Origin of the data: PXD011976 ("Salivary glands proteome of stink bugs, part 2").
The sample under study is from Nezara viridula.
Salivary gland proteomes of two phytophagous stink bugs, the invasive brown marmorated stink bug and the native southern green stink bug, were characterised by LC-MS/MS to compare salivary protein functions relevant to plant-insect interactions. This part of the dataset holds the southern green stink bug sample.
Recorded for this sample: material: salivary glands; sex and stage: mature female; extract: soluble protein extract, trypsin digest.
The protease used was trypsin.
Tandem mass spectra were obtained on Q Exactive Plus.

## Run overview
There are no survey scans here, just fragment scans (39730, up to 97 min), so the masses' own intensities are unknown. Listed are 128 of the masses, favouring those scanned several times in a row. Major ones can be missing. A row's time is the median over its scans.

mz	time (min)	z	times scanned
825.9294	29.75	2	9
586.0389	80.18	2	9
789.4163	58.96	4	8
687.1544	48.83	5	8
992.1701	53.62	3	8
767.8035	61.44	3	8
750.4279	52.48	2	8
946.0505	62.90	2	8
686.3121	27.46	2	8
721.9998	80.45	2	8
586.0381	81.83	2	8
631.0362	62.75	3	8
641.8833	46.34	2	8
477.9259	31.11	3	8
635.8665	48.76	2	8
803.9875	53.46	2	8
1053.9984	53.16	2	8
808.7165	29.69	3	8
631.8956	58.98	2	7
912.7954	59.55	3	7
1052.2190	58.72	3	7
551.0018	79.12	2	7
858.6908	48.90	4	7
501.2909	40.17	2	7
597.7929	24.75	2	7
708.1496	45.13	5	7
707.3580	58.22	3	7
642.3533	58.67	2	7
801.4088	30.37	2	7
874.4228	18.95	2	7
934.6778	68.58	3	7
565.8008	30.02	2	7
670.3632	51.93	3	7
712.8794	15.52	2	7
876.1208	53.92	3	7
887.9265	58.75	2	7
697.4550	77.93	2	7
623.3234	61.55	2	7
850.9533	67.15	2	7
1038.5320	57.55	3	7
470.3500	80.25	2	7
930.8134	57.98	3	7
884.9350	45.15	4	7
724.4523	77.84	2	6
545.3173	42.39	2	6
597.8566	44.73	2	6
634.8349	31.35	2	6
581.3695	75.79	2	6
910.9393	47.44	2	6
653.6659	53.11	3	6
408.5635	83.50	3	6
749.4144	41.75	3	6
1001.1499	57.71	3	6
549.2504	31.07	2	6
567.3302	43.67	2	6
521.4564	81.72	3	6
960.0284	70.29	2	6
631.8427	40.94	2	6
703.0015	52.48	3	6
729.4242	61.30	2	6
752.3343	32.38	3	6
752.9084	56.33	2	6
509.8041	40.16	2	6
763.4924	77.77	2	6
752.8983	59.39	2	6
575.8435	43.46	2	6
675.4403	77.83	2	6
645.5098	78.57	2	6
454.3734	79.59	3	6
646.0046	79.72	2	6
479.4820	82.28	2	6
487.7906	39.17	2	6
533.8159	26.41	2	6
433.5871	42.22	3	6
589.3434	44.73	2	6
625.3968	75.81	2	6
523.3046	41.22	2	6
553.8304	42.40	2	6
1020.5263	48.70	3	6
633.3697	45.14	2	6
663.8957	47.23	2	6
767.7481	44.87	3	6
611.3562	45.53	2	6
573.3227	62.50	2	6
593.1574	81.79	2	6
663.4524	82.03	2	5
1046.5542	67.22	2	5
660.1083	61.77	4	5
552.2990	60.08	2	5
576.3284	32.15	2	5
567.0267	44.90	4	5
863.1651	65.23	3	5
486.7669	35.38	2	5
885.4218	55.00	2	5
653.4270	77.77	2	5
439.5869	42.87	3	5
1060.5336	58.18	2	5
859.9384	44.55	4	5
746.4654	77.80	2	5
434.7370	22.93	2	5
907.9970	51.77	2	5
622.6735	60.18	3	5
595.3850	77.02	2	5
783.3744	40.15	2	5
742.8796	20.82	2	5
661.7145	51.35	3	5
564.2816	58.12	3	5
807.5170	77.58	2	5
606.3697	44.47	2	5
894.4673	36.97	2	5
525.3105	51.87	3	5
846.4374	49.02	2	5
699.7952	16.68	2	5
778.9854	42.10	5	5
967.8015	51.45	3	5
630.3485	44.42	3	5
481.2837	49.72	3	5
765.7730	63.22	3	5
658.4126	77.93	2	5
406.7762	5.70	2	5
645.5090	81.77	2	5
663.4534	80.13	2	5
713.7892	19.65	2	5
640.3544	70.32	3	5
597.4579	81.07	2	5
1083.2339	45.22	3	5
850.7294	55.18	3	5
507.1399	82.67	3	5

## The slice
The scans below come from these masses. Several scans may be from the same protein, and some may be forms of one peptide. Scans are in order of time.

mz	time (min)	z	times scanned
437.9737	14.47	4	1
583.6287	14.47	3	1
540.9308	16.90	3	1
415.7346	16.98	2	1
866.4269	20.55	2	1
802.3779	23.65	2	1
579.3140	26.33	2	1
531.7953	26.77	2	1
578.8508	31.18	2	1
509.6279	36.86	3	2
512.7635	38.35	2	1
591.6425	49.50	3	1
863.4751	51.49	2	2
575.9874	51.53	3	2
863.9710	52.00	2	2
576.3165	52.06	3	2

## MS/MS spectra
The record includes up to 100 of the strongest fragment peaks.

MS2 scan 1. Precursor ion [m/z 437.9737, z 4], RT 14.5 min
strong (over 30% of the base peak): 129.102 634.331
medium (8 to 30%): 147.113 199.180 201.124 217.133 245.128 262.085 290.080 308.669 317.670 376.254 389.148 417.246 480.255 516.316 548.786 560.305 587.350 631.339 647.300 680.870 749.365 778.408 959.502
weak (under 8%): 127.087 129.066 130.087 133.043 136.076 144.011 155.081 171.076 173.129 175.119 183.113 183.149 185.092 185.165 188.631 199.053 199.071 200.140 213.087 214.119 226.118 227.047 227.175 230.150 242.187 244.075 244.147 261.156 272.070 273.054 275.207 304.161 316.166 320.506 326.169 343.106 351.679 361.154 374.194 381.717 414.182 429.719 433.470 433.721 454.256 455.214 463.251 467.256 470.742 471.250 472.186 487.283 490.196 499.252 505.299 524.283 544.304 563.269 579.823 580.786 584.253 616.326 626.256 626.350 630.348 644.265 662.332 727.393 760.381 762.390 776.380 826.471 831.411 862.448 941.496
Fragment annotation:
y(1)-H2O	129.10
b(2)	290.08
y(8)(2+)	480.26
y(8)	959.50
a(2)	262.09
y(5)-H2O(2+)	308.67
y(1)	147.11
b(3)	389.15
y(5)(2+)	317.67
y(12)(2+)	680.87
y(6)	749.37
y(3)	376.25
y(1)-NH3	130.09
b(2)-H2O	272.07
a(1)	133.04
y(4)	505.30
internal-PLD	326.17
y(11)(2+)	630.35
y(4)-H2O(2+)	244.15
y(8)-H2O(2+)	471.25
y(10)(2+)	579.82
y(8)(3+)	320.51
y(5)-H2O	616.33
b(4)	490.20
y(3)(2+)	188.63
y(7)	862.45
y(9)(2+)	544.30
prec-H2O(4+)	433.47
b(4)-H2O	472.19
y(8)-H2O	941.50
y(2)	275.21
b(6)-H2O	644.27
y(4)-H2O	487.28
internal-PLDE	455.21
internal-PLDEE	584.25
prec-NH3(4+)	433.72
a(3)	361.15
Match: C[+57.0215]EVTTAKPLDEETKK
Confidence in the match: 99%
From: Oligomycin sensitivity conferral protein (NEZAVI_LOCUS1067, A0A9P0H1H8)

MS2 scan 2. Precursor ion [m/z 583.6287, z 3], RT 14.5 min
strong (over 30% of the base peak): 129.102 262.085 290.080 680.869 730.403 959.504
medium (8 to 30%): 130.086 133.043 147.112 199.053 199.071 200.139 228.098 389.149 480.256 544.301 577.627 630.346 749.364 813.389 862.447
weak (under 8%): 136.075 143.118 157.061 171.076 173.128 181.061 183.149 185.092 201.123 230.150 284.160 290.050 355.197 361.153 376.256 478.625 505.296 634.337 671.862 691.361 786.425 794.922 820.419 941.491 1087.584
Same neutral mass as scan 1, in a different charge state and at about the same time. The peaks in common include scan 1's y(4), y(6), y(7), y(8), y(8)(2+), y(9)(2+), y(11)(2+) and y(12)(2+).
Fragment annotation:
y(1)-H2O	129.10
y(8)	959.50
b(2)	290.08
y(13)(2+)	730.40
a(2)	262.09
y(12)(2+)	680.87
y(8)(2+)	480.26
b(3)	389.15
a(1)	133.04
y(11)(2+)	630.35
internal-AK	200.14
y(1)	147.11
y(6)	749.36
prec-H2O(3+)	577.63
y(1)-NH3	130.09
y(9)(2+)	544.30
y(7)	862.45
y(9)	1087.58
y(8)-H2O	941.49
y(14)(2+)	794.92
y(3)	376.26
y(5)	634.34
a(3)	361.15
y(12)-H2O(2+)	671.86
internal-TK	230.15
y(4)	505.30
internal-VT	201.12
internal-VT-CO	173.13
Match: C[+57.0215]EVTTAKPLDEETKK
Confidence in the match: 99%
From: Oligomycin sensitivity conferral protein (NEZAVI_LOCUS1067, A0A9P0H1H8)

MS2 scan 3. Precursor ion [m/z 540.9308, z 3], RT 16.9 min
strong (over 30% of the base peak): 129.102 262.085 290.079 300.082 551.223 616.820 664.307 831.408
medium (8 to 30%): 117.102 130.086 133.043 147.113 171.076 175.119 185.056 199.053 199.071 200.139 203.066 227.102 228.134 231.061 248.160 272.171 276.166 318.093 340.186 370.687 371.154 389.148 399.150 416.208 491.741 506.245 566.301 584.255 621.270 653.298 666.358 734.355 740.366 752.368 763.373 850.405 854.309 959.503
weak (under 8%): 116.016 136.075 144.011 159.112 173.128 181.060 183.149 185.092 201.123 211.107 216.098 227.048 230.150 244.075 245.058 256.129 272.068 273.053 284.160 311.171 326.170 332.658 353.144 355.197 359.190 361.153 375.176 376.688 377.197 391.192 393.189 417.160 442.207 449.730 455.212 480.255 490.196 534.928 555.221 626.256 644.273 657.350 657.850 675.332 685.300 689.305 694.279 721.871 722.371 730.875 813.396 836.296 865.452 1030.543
Compared with scan 2, this peptide measures about 128.09 Da lighter. The peaks in common include scan 2's b(2), b(3) and y(1). Moved by the same mass: that scan's y(3) to 248.16 (y(2) here), y(5) to 506.25 (y(4) here), y(6) to 621.27 (y(5) here), y(7) to 734.36 (y(6) here), y(8) to 831.41 (y(7) here).
Fragment annotation:
y(1)-H2O	129.10
y(7)	831.41
b(2)	290.08
a(2)	262.09
y(11)(2+)	616.82
y(7)(2+)	416.21
y(2)	248.16
y(12)(2+)	666.36
a(1)	133.04
b(3)	389.15
y(5)	621.27
y(6)	734.36
y(1)	147.11
y(4)	506.25
internal-PLDEE	584.26
y(10)(2+)	566.30
y(1)-NH3	130.09
y(8)	959.50
prec-H2O(3+)	534.93
y(13)(2+)	730.88
b(2)-H2O	272.07
y(8)(2+)	480.26
y(13)-H2O(2+)+i	722.37
y(7)-H2O	813.40
y(9)	1030.54
internal-PLD	326.17
b(4)	490.20
internal-PLDE	455.21
internal-PLDEET	685.30
y(13)-H2O(2+)	721.87
b(6)-H2O	644.27
y(2)-H2O	230.15
y(12)-H2O(2+)+i	657.85
a(3)	361.15
y(12)-H2O(2+)	657.35
y(3)-H2O	359.19
Match: C[+57.0215]EVTTAKPLDEETK
Confidence in the match: 99%
From: Oligomycin sensitivity conferral protein (NEZAVI_LOCUS1067, A0A9P0H1H8)

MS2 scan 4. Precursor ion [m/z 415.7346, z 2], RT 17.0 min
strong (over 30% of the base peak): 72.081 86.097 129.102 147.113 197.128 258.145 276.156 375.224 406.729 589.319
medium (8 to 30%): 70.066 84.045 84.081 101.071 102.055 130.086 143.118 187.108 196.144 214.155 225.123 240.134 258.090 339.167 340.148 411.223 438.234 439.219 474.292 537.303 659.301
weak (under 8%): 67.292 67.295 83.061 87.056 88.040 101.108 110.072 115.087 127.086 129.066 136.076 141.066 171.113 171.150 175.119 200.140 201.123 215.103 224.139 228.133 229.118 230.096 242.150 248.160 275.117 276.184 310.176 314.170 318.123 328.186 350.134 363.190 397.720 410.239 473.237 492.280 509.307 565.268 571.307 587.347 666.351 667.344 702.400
Fragment annotation:
prec-H2O(2+)	406.73
imm. V	72.08
y(1)	147.11
y(3)	375.22
y(5)	589.32
y(2)	276.16
imm. L/I	86.10
y(1)-H2O	129.10
y(2)-H2O	258.15
y(1)-NH3	130.09
b(4)-H2O	438.23
a(2)	214.16
y(4)	474.29
imm. K-NH3	84.08
b(2)-NH3	225.12
b(3)-NH3	340.15
imm. E-H2O	84.05
b(5)-H2O	537.30
internal-DV-CO	187.11
b(3)-H2O	339.17
b(4)-NH3	439.22
imm. E	102.06
a(1)	101.07
b(6)-H2O	666.35
b(2)-H2O	224.14
internal-DV	215.10
internal-LD	229.12
internal-LD-CO	201.12
imm. D	88.04
b(2)	242.15
y(6)	702.40
internal-DVV	314.17
y(5)-H2O	571.31
internal-LDV	328.19
imm. K	101.11
Match: QLDVVEK
Confidence in the match: 99%
From: Oligomycin sensitivity conferral protein (NEZAVI_LOCUS1067, A0A9P0H1H8)

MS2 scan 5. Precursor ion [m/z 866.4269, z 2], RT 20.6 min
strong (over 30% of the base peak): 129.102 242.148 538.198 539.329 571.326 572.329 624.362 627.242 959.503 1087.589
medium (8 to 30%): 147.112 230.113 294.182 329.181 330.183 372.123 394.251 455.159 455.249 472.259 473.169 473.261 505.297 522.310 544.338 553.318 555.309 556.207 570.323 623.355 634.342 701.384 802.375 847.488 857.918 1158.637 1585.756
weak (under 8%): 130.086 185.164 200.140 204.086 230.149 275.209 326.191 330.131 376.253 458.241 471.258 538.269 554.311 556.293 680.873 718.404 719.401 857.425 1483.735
Relative to scan 2, the neutral mass is about 17.03 Da lighter. Recurring here: scan 2's y(1), y(3), y(4), y(5), y(8), y(9) and y(12)(2+). Shifted by that mass: scan 2's b(3) to 372.12.
Fragment annotation:
y(8)	959.50
y(1)-H2O	129.10
b(6)-H2O	627.24
y(9)	1087.59
b(5)-H2O	556.21
prec-NH3(2+)	857.92
y(4)	505.30
b(4)	473.17
y(10)	1158.64
y(5)	634.34
y(1)	147.11
b(14)	1585.76
b(3)	372.12
b(4)-H2O	455.16
prec-H2O(2+)	857.43
y(3)	376.25
y(2)	275.21
y(12)(2+)	680.87
y(8)-H2O(2+)	471.26
y(1)-NH3	130.09
Match: C[+39.9949]EVTTAKPLDEETKK
Confidence in the match: 70%
From: Oligomycin sensitivity conferral protein (NEZAVI_LOCUS1067, A0A9P0H1H8), if the peptide is right

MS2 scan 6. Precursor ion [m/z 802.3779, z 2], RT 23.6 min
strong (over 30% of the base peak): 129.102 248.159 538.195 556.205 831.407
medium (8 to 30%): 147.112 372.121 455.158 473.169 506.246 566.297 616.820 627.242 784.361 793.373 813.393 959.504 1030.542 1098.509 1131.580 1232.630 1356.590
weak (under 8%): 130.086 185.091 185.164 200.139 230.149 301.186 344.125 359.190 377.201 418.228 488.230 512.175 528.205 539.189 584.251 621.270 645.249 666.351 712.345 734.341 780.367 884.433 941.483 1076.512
Compared with scan 3, this peptide measures about 17.03 Da lighter. Shared peaks include that scan's y(4), y(5), y(7), y(8), y(9), y(10)(2+), y(11)(2+) and y(12)(2+). Moved by the same mass: that scan's b(3) to 372.12, b(4) to 473.17.
Fragment annotation:
y(7)	831.41
b(5)-H2O	556.21
y(2)	248.16
y(1)-H2O	129.10
y(8)	959.50
b(6)-H2O	627.24
y(9)	1030.54
y(11)(2+)	616.82
y(4)	506.25
b(4)	473.17
prec-H2O(2+)	793.37
b(3)	372.12
y(10)	1131.58
b(4)-H2O	455.16
b(10)	1098.51
b(12)	1356.59
y(1)	147.11
y(10)(2+)	566.30
y(11)	1232.63
y(7)-H2O	813.39
y(2)-H2O	230.15
y(12)(2+)	666.35
y(5)	621.27
internal-PLDEE	584.25
internal-AK	200.14
y(1)-NH3	130.09
y(3)-H2O	359.19
y(4)-H2O	488.23
a(3)	344.13
internal-TAK	301.19
y(3)	377.20
y(8)-H2O	941.48
b(6)	645.25
Match: C[+39.9949]EVTTAKPLDEETK
Confidence in the match: 75%
From: Oligomycin sensitivity conferral protein (NEZAVI_LOCUS1067, A0A9P0H1H8), if the peptide is right

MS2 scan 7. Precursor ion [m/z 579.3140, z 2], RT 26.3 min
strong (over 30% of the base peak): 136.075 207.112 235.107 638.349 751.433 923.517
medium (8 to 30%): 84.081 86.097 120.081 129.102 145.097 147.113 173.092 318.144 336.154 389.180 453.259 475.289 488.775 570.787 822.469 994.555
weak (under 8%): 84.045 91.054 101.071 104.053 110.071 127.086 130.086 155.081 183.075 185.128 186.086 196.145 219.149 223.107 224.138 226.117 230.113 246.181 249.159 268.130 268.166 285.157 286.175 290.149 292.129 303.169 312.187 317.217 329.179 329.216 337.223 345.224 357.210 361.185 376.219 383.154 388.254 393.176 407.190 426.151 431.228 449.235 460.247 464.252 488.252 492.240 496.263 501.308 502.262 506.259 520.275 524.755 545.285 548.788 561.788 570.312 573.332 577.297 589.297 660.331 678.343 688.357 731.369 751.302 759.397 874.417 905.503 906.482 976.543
Fragment annotation:
imm. Y	136.08
a(2)	207.11
y(7)	751.43
b(2)	235.11
y(9)	923.52
y(6)	638.35
y(8)	822.47
internal-AT	173.09
y(1)	147.11
imm. L/I	86.10
b(3)	336.15
y(10)-H2O(2+)	488.78
y(5)	475.29
b(3)-H2O	318.14
y(1)-H2O	129.10
y(10)	994.56
internal-AT-CO	145.10
y(9)-H2O(2+)	453.26
b(4)-H2O	389.18
imm. K-NH3	84.08
y(4)	388.25
y(2)	246.18
y(1)-NH3	130.09
y(3)	317.22
prec-H2O(2+)	570.31
internal-AT-H2O	155.08
internal-TAL	286.18
internal-TAL-H2O	268.17
internal-YSAA	393.18
y(7)(2+)	376.22
b(5)-H2O	502.26
internal-TALY	449.24
b(4)	407.19
y(10)-H2O	976.54
internal-SAA	230.11
internal-AL	185.13
internal-SAAV	329.18
y(9)-H2O	905.50
b(5)	520.28
y(9)-NH3	906.48
internal-ATAL	357.21
Match: YATALYSAAVK
Confidence in the match: 99%
From: Oligomycin sensitivity conferral protein (NEZAVI_LOCUS1067, A0A9P0H1H8)

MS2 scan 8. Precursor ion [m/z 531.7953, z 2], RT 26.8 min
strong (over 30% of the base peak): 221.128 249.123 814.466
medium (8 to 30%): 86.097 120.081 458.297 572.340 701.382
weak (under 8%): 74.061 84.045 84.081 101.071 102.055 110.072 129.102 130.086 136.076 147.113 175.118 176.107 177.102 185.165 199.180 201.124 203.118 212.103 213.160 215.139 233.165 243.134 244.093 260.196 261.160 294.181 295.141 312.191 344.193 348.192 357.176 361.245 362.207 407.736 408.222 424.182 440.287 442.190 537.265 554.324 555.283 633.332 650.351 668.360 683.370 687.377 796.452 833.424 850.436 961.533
Fragment annotation:
a(2)	221.13
y(7)	814.47
b(2)	249.12
y(6)	701.38
imm. L/I	86.10
y(4)	458.30
imm. F	120.08
y(5)	572.34
internal-FI-CO	233.17
a(1)	74.06
y(1)	147.11
y(6)-H2O	683.37
b(3)-H2O	344.19
internal-IEN	357.18
imm. E-H2O	84.05
y(1)-H2O	129.10
internal-IE	243.13
y(2)	260.20
internal-TI	215.14
y(4)-H2O	440.29
y(8)	961.53
y(1)-NH3	130.09
imm. K-NH3	84.08
b(3)	362.21
y(7)(2+)	407.74
y(5)-H2O	554.32
internal-PTI-H2O	294.18
internal-FI	261.16
y(7)-H2O	796.45
y(3)	361.25
internal-PTI	312.19
internal-ENPT	442.19
imm. E	102.06
internal-EN	244.09
internal-NP	212.10
Match: TFIENPTIK
Confidence in the match: 99%
From: Oligomycin sensitivity conferral protein (NEZAVI_LOCUS1067, A0A9P0H1H8)

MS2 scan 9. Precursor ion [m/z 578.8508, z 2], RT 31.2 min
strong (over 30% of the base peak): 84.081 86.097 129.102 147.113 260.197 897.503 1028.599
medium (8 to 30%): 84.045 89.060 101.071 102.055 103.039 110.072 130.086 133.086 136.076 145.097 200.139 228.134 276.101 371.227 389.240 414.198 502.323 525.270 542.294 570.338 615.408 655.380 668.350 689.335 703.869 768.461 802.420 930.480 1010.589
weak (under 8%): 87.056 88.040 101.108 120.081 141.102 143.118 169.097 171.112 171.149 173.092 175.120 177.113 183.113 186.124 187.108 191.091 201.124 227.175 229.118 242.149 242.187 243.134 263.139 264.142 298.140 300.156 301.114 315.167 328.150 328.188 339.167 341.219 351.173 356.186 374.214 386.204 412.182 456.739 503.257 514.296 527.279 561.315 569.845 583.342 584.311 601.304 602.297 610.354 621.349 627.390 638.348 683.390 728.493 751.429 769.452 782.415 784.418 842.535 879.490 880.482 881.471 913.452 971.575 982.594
Fragment annotation:
imm. K-NH3	84.08
y(1)-H2O	129.10
imm. L/I	86.10
y(2)	260.20
y(1)	147.11
b(8)	897.50
y(9)	1028.60
y(1)-NH3	130.09
prec-NH3(2+)	570.34
b(6)	655.38
internal-NI-CO	200.14
y(4)	502.32
b(5)	542.29
b(7)	768.46
b(9)	1010.59
y(5)	615.41
y(3)-H2O	371.23
imm. E	102.06
y(3)	389.24
internal-NI	228.13
internal-GENI	414.20
b(5)-NH3	525.27
imm. E-H2O	84.05
a(1)	101.11
y(7)	842.54
b(4)-NH3	412.18
b(8)-NH3	880.48
y(8)	971.58
y(2)-H2O	242.19
internal-LE	243.13
b(6)-NH3	638.35
a(5)	514.30
internal-GEN	301.11
y(6)	728.49
b(3)	315.17
internal-NII	341.22
b(2)	186.12
b(8)-H2O	879.49
prec-H2O(2+)	569.85
b(5)-NH3(2+)	263.14
b(7)-NH3	751.43
b(2)-NH3	169.10
imm. N	87.06
internal-II	227.18
a(9)	982.59
b(3)-NH3	298.14
Match: KGENIILELK
Confidence in the match: 99%
From: Oligomycin sensitivity conferral protein (NEZAVI_LOCUS1067, A0A9P0H1H8)

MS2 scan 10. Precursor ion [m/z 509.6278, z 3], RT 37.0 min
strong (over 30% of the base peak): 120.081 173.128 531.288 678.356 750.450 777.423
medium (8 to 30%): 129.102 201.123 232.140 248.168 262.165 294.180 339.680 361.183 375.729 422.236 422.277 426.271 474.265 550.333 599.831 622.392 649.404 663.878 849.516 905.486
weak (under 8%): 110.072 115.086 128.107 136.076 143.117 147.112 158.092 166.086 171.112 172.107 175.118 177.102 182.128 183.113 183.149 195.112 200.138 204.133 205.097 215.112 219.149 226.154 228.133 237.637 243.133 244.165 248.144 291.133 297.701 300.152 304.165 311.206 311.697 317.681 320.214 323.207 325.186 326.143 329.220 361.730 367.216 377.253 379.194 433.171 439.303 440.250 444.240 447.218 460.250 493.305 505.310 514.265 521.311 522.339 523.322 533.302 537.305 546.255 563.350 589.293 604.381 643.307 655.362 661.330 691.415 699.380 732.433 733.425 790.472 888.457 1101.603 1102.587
Fragment annotation:
y(6)	678.36
y(5)	531.29
a(2)	173.13
imm. F	120.08
y(7)	777.42
b(7)	750.45
y(11)(2+)	599.83
b(6)	622.39
y(12)(2+)	663.88
y(2)	232.14
b(2)	201.12
y(4)	474.27
b(7)(2+)	375.73
y(3)	361.18
b(8)	849.52
y(8)	905.49
b(5)(2+)	262.17
internal-KPPV	422.28
internal-PPVQ	422.24
y(6)(2+)	339.68
b(4)	426.27
internal-PPV	294.18
y(8)-NH3	888.46
y(1)	175.12
internal-PPVQV	521.31
y(10)	1101.60
internal-KP	226.15
b(5)-H2O	505.31
b(6)-H2O	604.38
y(8)-H2O(2+)	444.24
b(7)-NH3	733.43
y(1)-NH3	158.09
internal-FG	205.10
y(5)-NH3	514.27
internal-VQ	228.13
internal-GL-CO	143.12
b(7)-NH3(2+)	367.22
b(7)-H2O	732.43
internal-VQ-CO	200.14
b(5)	523.32
y(2)-NH3	215.11
internal-KPP	323.21
internal-GL	171.11
b(3)-H2O	311.21
internal-PVQ	325.19
y(6)-NH3	661.33
internal-VFG	304.17
y(4)(2+)	237.64
internal-FG-CO	177.10
b(2)-H2O	183.11
b(6)(2+)	311.70
y(12)-NH3(2+)	655.36
internal-GLE	300.15
internal-LE	243.13
b(3)	329.22
internal-PP	195.11
Match: SIKPPVQVFGLEGR
Confidence in the match: 99%
From: Oligomycin sensitivity conferral protein (NEZAVI_LOCUS1067, A0A9P0H1H8)

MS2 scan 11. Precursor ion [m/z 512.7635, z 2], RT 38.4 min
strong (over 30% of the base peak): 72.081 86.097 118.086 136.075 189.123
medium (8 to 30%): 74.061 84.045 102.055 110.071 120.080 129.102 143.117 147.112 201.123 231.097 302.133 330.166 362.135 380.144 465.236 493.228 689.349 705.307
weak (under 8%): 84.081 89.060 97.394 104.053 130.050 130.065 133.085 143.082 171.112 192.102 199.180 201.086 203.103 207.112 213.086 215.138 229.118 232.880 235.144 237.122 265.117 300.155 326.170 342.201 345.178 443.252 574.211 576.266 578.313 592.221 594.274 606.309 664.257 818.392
Fragment annotation:
y(1)	118.09
imm. V	72.08
y(2)	189.12
imm. L/I	86.10
imm. Y	136.08
imm. E	102.06
b(3)	380.14
b(4)	493.23
internal-TE	231.10
a(4)	465.24
internal-DI-CO	201.12
internal-TEA	302.13
b(3)-H2O	362.14
internal-TDI	330.17
b(6)-H2O	689.35
imm. E-H2O	84.05
imm. T	74.06
internal-DI	229.12
y(3)-H2O	300.16
internal-TE-H2O	213.09
internal-TDII	443.25
b(5)	606.31
internal-TE-CO	203.10
a(5)	578.31
a(2)	237.12
b(7)-H2O	818.39
b(2)	265.12
internal-DII	342.20
internal-EA	201.09
y(2)-H2O	171.11
internal-IT	215.14
Match: YTDIITEAV
Confidence in the match: 99%
From: Oligomycin sensitivity conferral protein (NEZAVI_LOCUS1067, A0A9P0H1H8)

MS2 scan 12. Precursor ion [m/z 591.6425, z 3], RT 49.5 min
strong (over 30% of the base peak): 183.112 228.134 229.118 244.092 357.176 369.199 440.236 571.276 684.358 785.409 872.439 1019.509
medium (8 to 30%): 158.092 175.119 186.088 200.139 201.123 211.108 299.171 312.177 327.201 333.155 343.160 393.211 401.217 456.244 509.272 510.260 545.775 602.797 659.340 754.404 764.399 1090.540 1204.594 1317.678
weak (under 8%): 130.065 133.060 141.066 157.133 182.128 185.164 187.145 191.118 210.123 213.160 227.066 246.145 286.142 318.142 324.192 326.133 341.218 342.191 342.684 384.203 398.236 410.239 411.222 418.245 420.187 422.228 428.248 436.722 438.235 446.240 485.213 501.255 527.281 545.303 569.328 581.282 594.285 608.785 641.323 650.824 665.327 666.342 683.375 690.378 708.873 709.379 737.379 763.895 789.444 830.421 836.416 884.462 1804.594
Fragment annotation:
y(5)	571.28
y(8)	872.44
y(4)	440.24
b(3)	357.18
y(9)	1019.51
y(6)	684.36
internal-QV	228.13
internal-DQ	244.09
y(7)	785.41
y(3)	369.20
b(2)	229.12
a(2)	201.12
y(11)	1204.59
y(1)	175.12
y(10)	1090.54
internal-QV-CO	200.14
internal-DQV	343.16
internal-LNA	299.17
y(12)(2+)	659.34
b(4)	456.24
y(7)(2+)	393.21
b(7)	754.40
y(9)(2+)	510.26
y(12)	1317.68
internal-NA	186.09
y(11)(2+)	602.80
y(14)-H2O(2+)+i	764.40
internal-NAF	333.16
y(10)(2+)	545.78
b(2)-H2O	211.11
y(2)	312.18
internal-VLN	327.20
y(1)-NH3	158.09
y(13)(2+)+i	709.38
y(14)-H2O(2+)	763.90
a(4)	428.25
b(7)-NH3	737.38
internal-VL-CO	185.16
y(13)(2+)	708.87
y(15)(2+)	830.42
y(8)(2+)	436.72
b(5)	569.33
internal-VL	213.16
b(6)	683.38
b(4)-H2O	438.24
y(5)(2+)	286.14
y(11)-NH3(2+)	594.29
internal-QVL	341.22
internal-VLNA	398.24
y(12)-NH3(2+)	650.82
y(7)-H2O(2+)	384.20
y(4)-H2O	422.23
y(9)-H2O(2+)	501.26
internal-NAFS	420.19
b(6)-NH3	666.34
y(6)(2+)	342.68
internal-LNAF	446.24
Match: LDQVLNAFSTIMAGHR
Confidence in the match: 99%
From: Oligomycin sensitivity conferral protein (NEZAVI_LOCUS1067, A0A9P0H1H8)

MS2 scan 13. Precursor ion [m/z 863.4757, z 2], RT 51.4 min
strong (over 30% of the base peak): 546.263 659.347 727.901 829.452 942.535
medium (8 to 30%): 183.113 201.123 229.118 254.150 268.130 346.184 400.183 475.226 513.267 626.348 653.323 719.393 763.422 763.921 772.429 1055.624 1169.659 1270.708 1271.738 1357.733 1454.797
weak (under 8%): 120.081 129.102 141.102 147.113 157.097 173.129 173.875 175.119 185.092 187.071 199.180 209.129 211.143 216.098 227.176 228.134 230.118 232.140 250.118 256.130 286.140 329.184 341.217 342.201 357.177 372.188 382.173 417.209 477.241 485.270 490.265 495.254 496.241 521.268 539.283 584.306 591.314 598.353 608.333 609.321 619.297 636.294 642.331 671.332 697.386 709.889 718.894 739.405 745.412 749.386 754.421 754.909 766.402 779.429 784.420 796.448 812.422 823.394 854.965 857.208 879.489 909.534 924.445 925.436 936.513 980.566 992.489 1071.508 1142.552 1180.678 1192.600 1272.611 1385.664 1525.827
Fragment annotation:
y(8)	829.45
y(9)	942.54
y(14)(2+)	727.90
y(5)	546.26
y(6)	659.35
y(14)	1454.80
internal-PSTNL	513.27
y(11)	1169.66
y(10)	1055.62
y(4)	475.23
y(15)(2+)+i	763.92
b(2)-H2O	183.11
b(3)-H2O	254.15
y(7)	772.43
y(13)	1357.73
y(3)	346.18
y(15)(2+)	763.42
y(12)	1270.71
internal-PSTN	400.18
internal-PSTNLL	626.35
y(14)-NH3(2+)	719.39
b(2)	201.12
b(7)-H2O	653.32
internal-PST-H2O	268.13
internal-PS	185.09
y(2)	232.14
y(14)-H2O(2+)	718.89
b(8)-H2O	766.40
y(1)	175.12
y(15)-NH3(2+)	754.91
b(6)-H2O	539.28
internal-PS-CO	157.10
b(8)	784.42
b(7)	671.33
y(15)	1525.83
y(7)-H2O	754.42
internal-PST	286.14
prec-NH3(2+)	854.97
a(2)	173.13
internal-NLL	341.22
b(10)-H2O	936.51
internal-TN	216.10
internal-LL-CO	199.18
b(9)-H2O	879.49
internal-TNL	329.18
internal-NL	228.13
internal-LL	227.18
internal-APST	357.18
y(8)-NH3	812.42
internal-SAP	256.13
Match: LSAPSTNLLGLLAENGR
Confidence in the match: 99%
From: Oligomycin sensitivity conferral protein (NEZAVI_LOCUS1067, A0A9P0H1H8)

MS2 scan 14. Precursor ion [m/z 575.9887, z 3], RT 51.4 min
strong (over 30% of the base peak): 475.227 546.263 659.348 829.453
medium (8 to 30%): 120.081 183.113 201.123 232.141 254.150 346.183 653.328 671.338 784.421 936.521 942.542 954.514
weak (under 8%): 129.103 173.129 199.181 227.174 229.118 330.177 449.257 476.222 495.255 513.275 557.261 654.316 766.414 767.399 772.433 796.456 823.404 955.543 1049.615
The same neutral mass as scan 13, in a different charge state and at about the same time. Recurring here: that scan's y(2), y(3), y(4), y(5), y(6), y(7), y(8) and y(9).
Fragment annotation:
y(5)	546.26
y(8)	829.45
y(6)	659.35
y(4)	475.23
b(8)	784.42
b(7)	671.34
y(3)	346.18
b(2)-H2O	183.11
b(7)-H2O	653.33
y(9)	942.54
b(10)-H2O	936.52
b(3)-H2O	254.15
b(2)	201.12
y(2)	232.14
y(7)	772.43
b(7)-NH3	654.32
b(8)-NH3	767.40
internal-LL-CO	199.18
b(8)-H2O	766.41
y(6)(2+)	330.18
internal-LL	227.17
a(2)	173.13
Match: LSAPSTNLLGLLAENGR
Confidence in the match: 99%
From: Oligomycin sensitivity conferral protein (NEZAVI_LOCUS1067, A0A9P0H1H8)

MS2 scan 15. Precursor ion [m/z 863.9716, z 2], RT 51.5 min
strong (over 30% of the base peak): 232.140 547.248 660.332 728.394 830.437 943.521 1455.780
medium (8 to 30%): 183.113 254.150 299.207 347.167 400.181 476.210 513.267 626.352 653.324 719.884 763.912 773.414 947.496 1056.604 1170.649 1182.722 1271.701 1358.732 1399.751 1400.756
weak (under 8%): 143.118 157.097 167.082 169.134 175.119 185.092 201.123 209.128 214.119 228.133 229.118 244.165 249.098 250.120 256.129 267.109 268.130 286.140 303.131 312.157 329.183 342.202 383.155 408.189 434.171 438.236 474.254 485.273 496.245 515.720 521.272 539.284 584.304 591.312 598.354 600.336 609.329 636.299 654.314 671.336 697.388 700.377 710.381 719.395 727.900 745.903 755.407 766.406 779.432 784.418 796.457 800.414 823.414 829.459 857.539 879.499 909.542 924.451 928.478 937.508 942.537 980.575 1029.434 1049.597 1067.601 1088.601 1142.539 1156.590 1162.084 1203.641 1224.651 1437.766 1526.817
Compared with scan 14, this peptide measures about 0.98 Da heavier. Shared peaks include that scan's b(2), b(7), b(8) and y(2). Shifted by that mass: that scan's y(3) to 347.17, y(4) to 476.21, y(5) to 547.25, y(6) to 660.33, y(7) to 773.41.
Fragment annotation:
y(8)	830.44
y(14)(2+)	728.39
y(9)	943.52
y(2)	232.14
y(6)	660.33
y(5)	547.25
y(14)	1455.78
y(3)	347.17
y(11)	1170.65
y(10)	1056.60
b(2)-H2O	183.11
y(15)(2+)	763.91
internal-PSTNL	513.27
b(3)-H2O	254.15
y(12)	1271.70
y(13)	1358.73
y(4)	476.21
internal-PSTNLL	626.35
y(7)	773.41
b(7)-H2O	653.32
internal-PSTN	400.18
y(14)-NH3(2+)	719.88
internal-PST-H2O	268.13
b(8)-H2O	766.41
a(3)	244.17
b(2)	201.12
internal-PS	185.09
b(8)	784.42
b(7)-NH3	654.31
y(14)-H2O(2+)	719.40
internal-STN	303.13
b(7)	671.34
internal-PST	286.14
y(1)	175.12
b(6)-H2O	539.28
b(9)-H2O	879.50
y(15)	1526.82
internal-TNL	329.18
b(11)-H2O	1049.60
internal-PS-CO	157.10
internal-PS-H2O	167.08
y(14)-H2O	1437.77
b(5)-H2O	438.24
internal-NL	228.13
b(11)	1067.60
y(7)-H2O	755.41
internal-SAP	256.13
Match: LSAPSTNLLGLLAEN[+0.9840]GR
Confidence in the match: 99%
From: Oligomycin sensitivity conferral protein (NEZAVI_LOCUS1067, A0A9P0H1H8)

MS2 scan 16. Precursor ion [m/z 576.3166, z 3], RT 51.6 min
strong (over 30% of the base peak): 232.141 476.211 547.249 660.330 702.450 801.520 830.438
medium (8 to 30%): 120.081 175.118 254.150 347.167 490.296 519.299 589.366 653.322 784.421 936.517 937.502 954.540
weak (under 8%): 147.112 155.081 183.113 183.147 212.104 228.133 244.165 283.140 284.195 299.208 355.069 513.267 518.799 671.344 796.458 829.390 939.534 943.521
The same neutral mass as scan 15, in a different charge state and at about the same time. Shared peaks include that scan's y(1), y(2), y(3), y(4), y(5), y(6), y(8) and y(9).
Fragment annotation:
y(5)	547.25
y(2)	232.14
y(8)	830.44
y(6)	660.33
y(4)	476.21
y(3)	347.17
b(7)-H2O	653.32
b(10)-H2O	936.52
b(8)	784.42
b(3)-H2O	254.15
y(1)	175.12
b(10)-NH3	937.50
a(3)	244.17
internal-LLG	284.20
b(7)	671.34
y(9)	943.52
b(2)-H2O	183.11
internal-PSTNL	513.27
internal-NL	228.13
Match: LSAPSTNLLGLLAEN[+0.9840]GR
Confidence in the match: 99%
From: Oligomycin sensitivity conferral protein (NEZAVI_LOCUS1067, A0A9P0H1H8)

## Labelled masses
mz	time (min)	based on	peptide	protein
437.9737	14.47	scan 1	C[+57.0215]EVTTAKPLDEETKK	Oligomycin sensitivity conferral protein (A0A9P0H1H8)
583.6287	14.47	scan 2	C[+57.0215]EVTTAKPLDEETKK	Oligomycin sensitivity conferral protein (A0A9P0H1H8)
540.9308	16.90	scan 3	C[+57.0215]EVTTAKPLDEETK	Oligomycin sensitivity conferral protein (A0A9P0H1H8)
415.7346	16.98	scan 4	QLDVVEK	Oligomycin sensitivity conferral protein (A0A9P0H1H8)
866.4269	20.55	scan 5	C[+39.9949]EVTTAKPLDEETKK (uncertain)	Oligomycin sensitivity conferral protein (A0A9P0H1H8), if the peptide is right
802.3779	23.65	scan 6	C[+39.9949]EVTTAKPLDEETK (uncertain)	Oligomycin sensitivity conferral protein (A0A9P0H1H8), if the peptide is right
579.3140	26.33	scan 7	YATALYSAAVK	Oligomycin sensitivity conferral protein (A0A9P0H1H8)
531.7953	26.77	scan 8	TFIENPTIK	Oligomycin sensitivity conferral protein (A0A9P0H1H8)
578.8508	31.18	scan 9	KGENIILELK	Oligomycin sensitivity conferral protein (A0A9P0H1H8)
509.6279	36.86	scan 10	SIKPPVQVFGLEGR	Oligomycin sensitivity conferral protein (A0A9P0H1H8)
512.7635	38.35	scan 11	YTDIITEAV	Oligomycin sensitivity conferral protein (A0A9P0H1H8)
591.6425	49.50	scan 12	LDQVLNAFSTIMAGHR	Oligomycin sensitivity conferral protein (A0A9P0H1H8)
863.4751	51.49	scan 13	LSAPSTNLLGLLAENGR	Oligomycin sensitivity conferral protein (A0A9P0H1H8)
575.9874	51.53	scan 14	LSAPSTNLLGLLAENGR	Oligomycin sensitivity conferral protein (A0A9P0H1H8)
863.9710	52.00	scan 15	LSAPSTNLLGLLAEN[+0.9840]GR	Oligomycin sensitivity conferral protein (A0A9P0H1H8)
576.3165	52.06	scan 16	LSAPSTNLLGLLAEN[+0.9840]GR	Oligomycin sensitivity conferral protein (A0A9P0H1H8)

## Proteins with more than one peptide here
- Scans 1, 2, 3, 4, 7, 8, 9, 10, 11, 12, 13, 14, 15 and 16: 10 peptides of Oligomycin sensitivity conferral protein (NEZAVI_LOCUS1067, A0A9P0H1H8). These scans cover residues 21-45, 48-54, 71-79, 96-112, 116-131, 136-150, 162-171 and 200-208 of its 208 residues. Scans 5 and 6 may belong here too.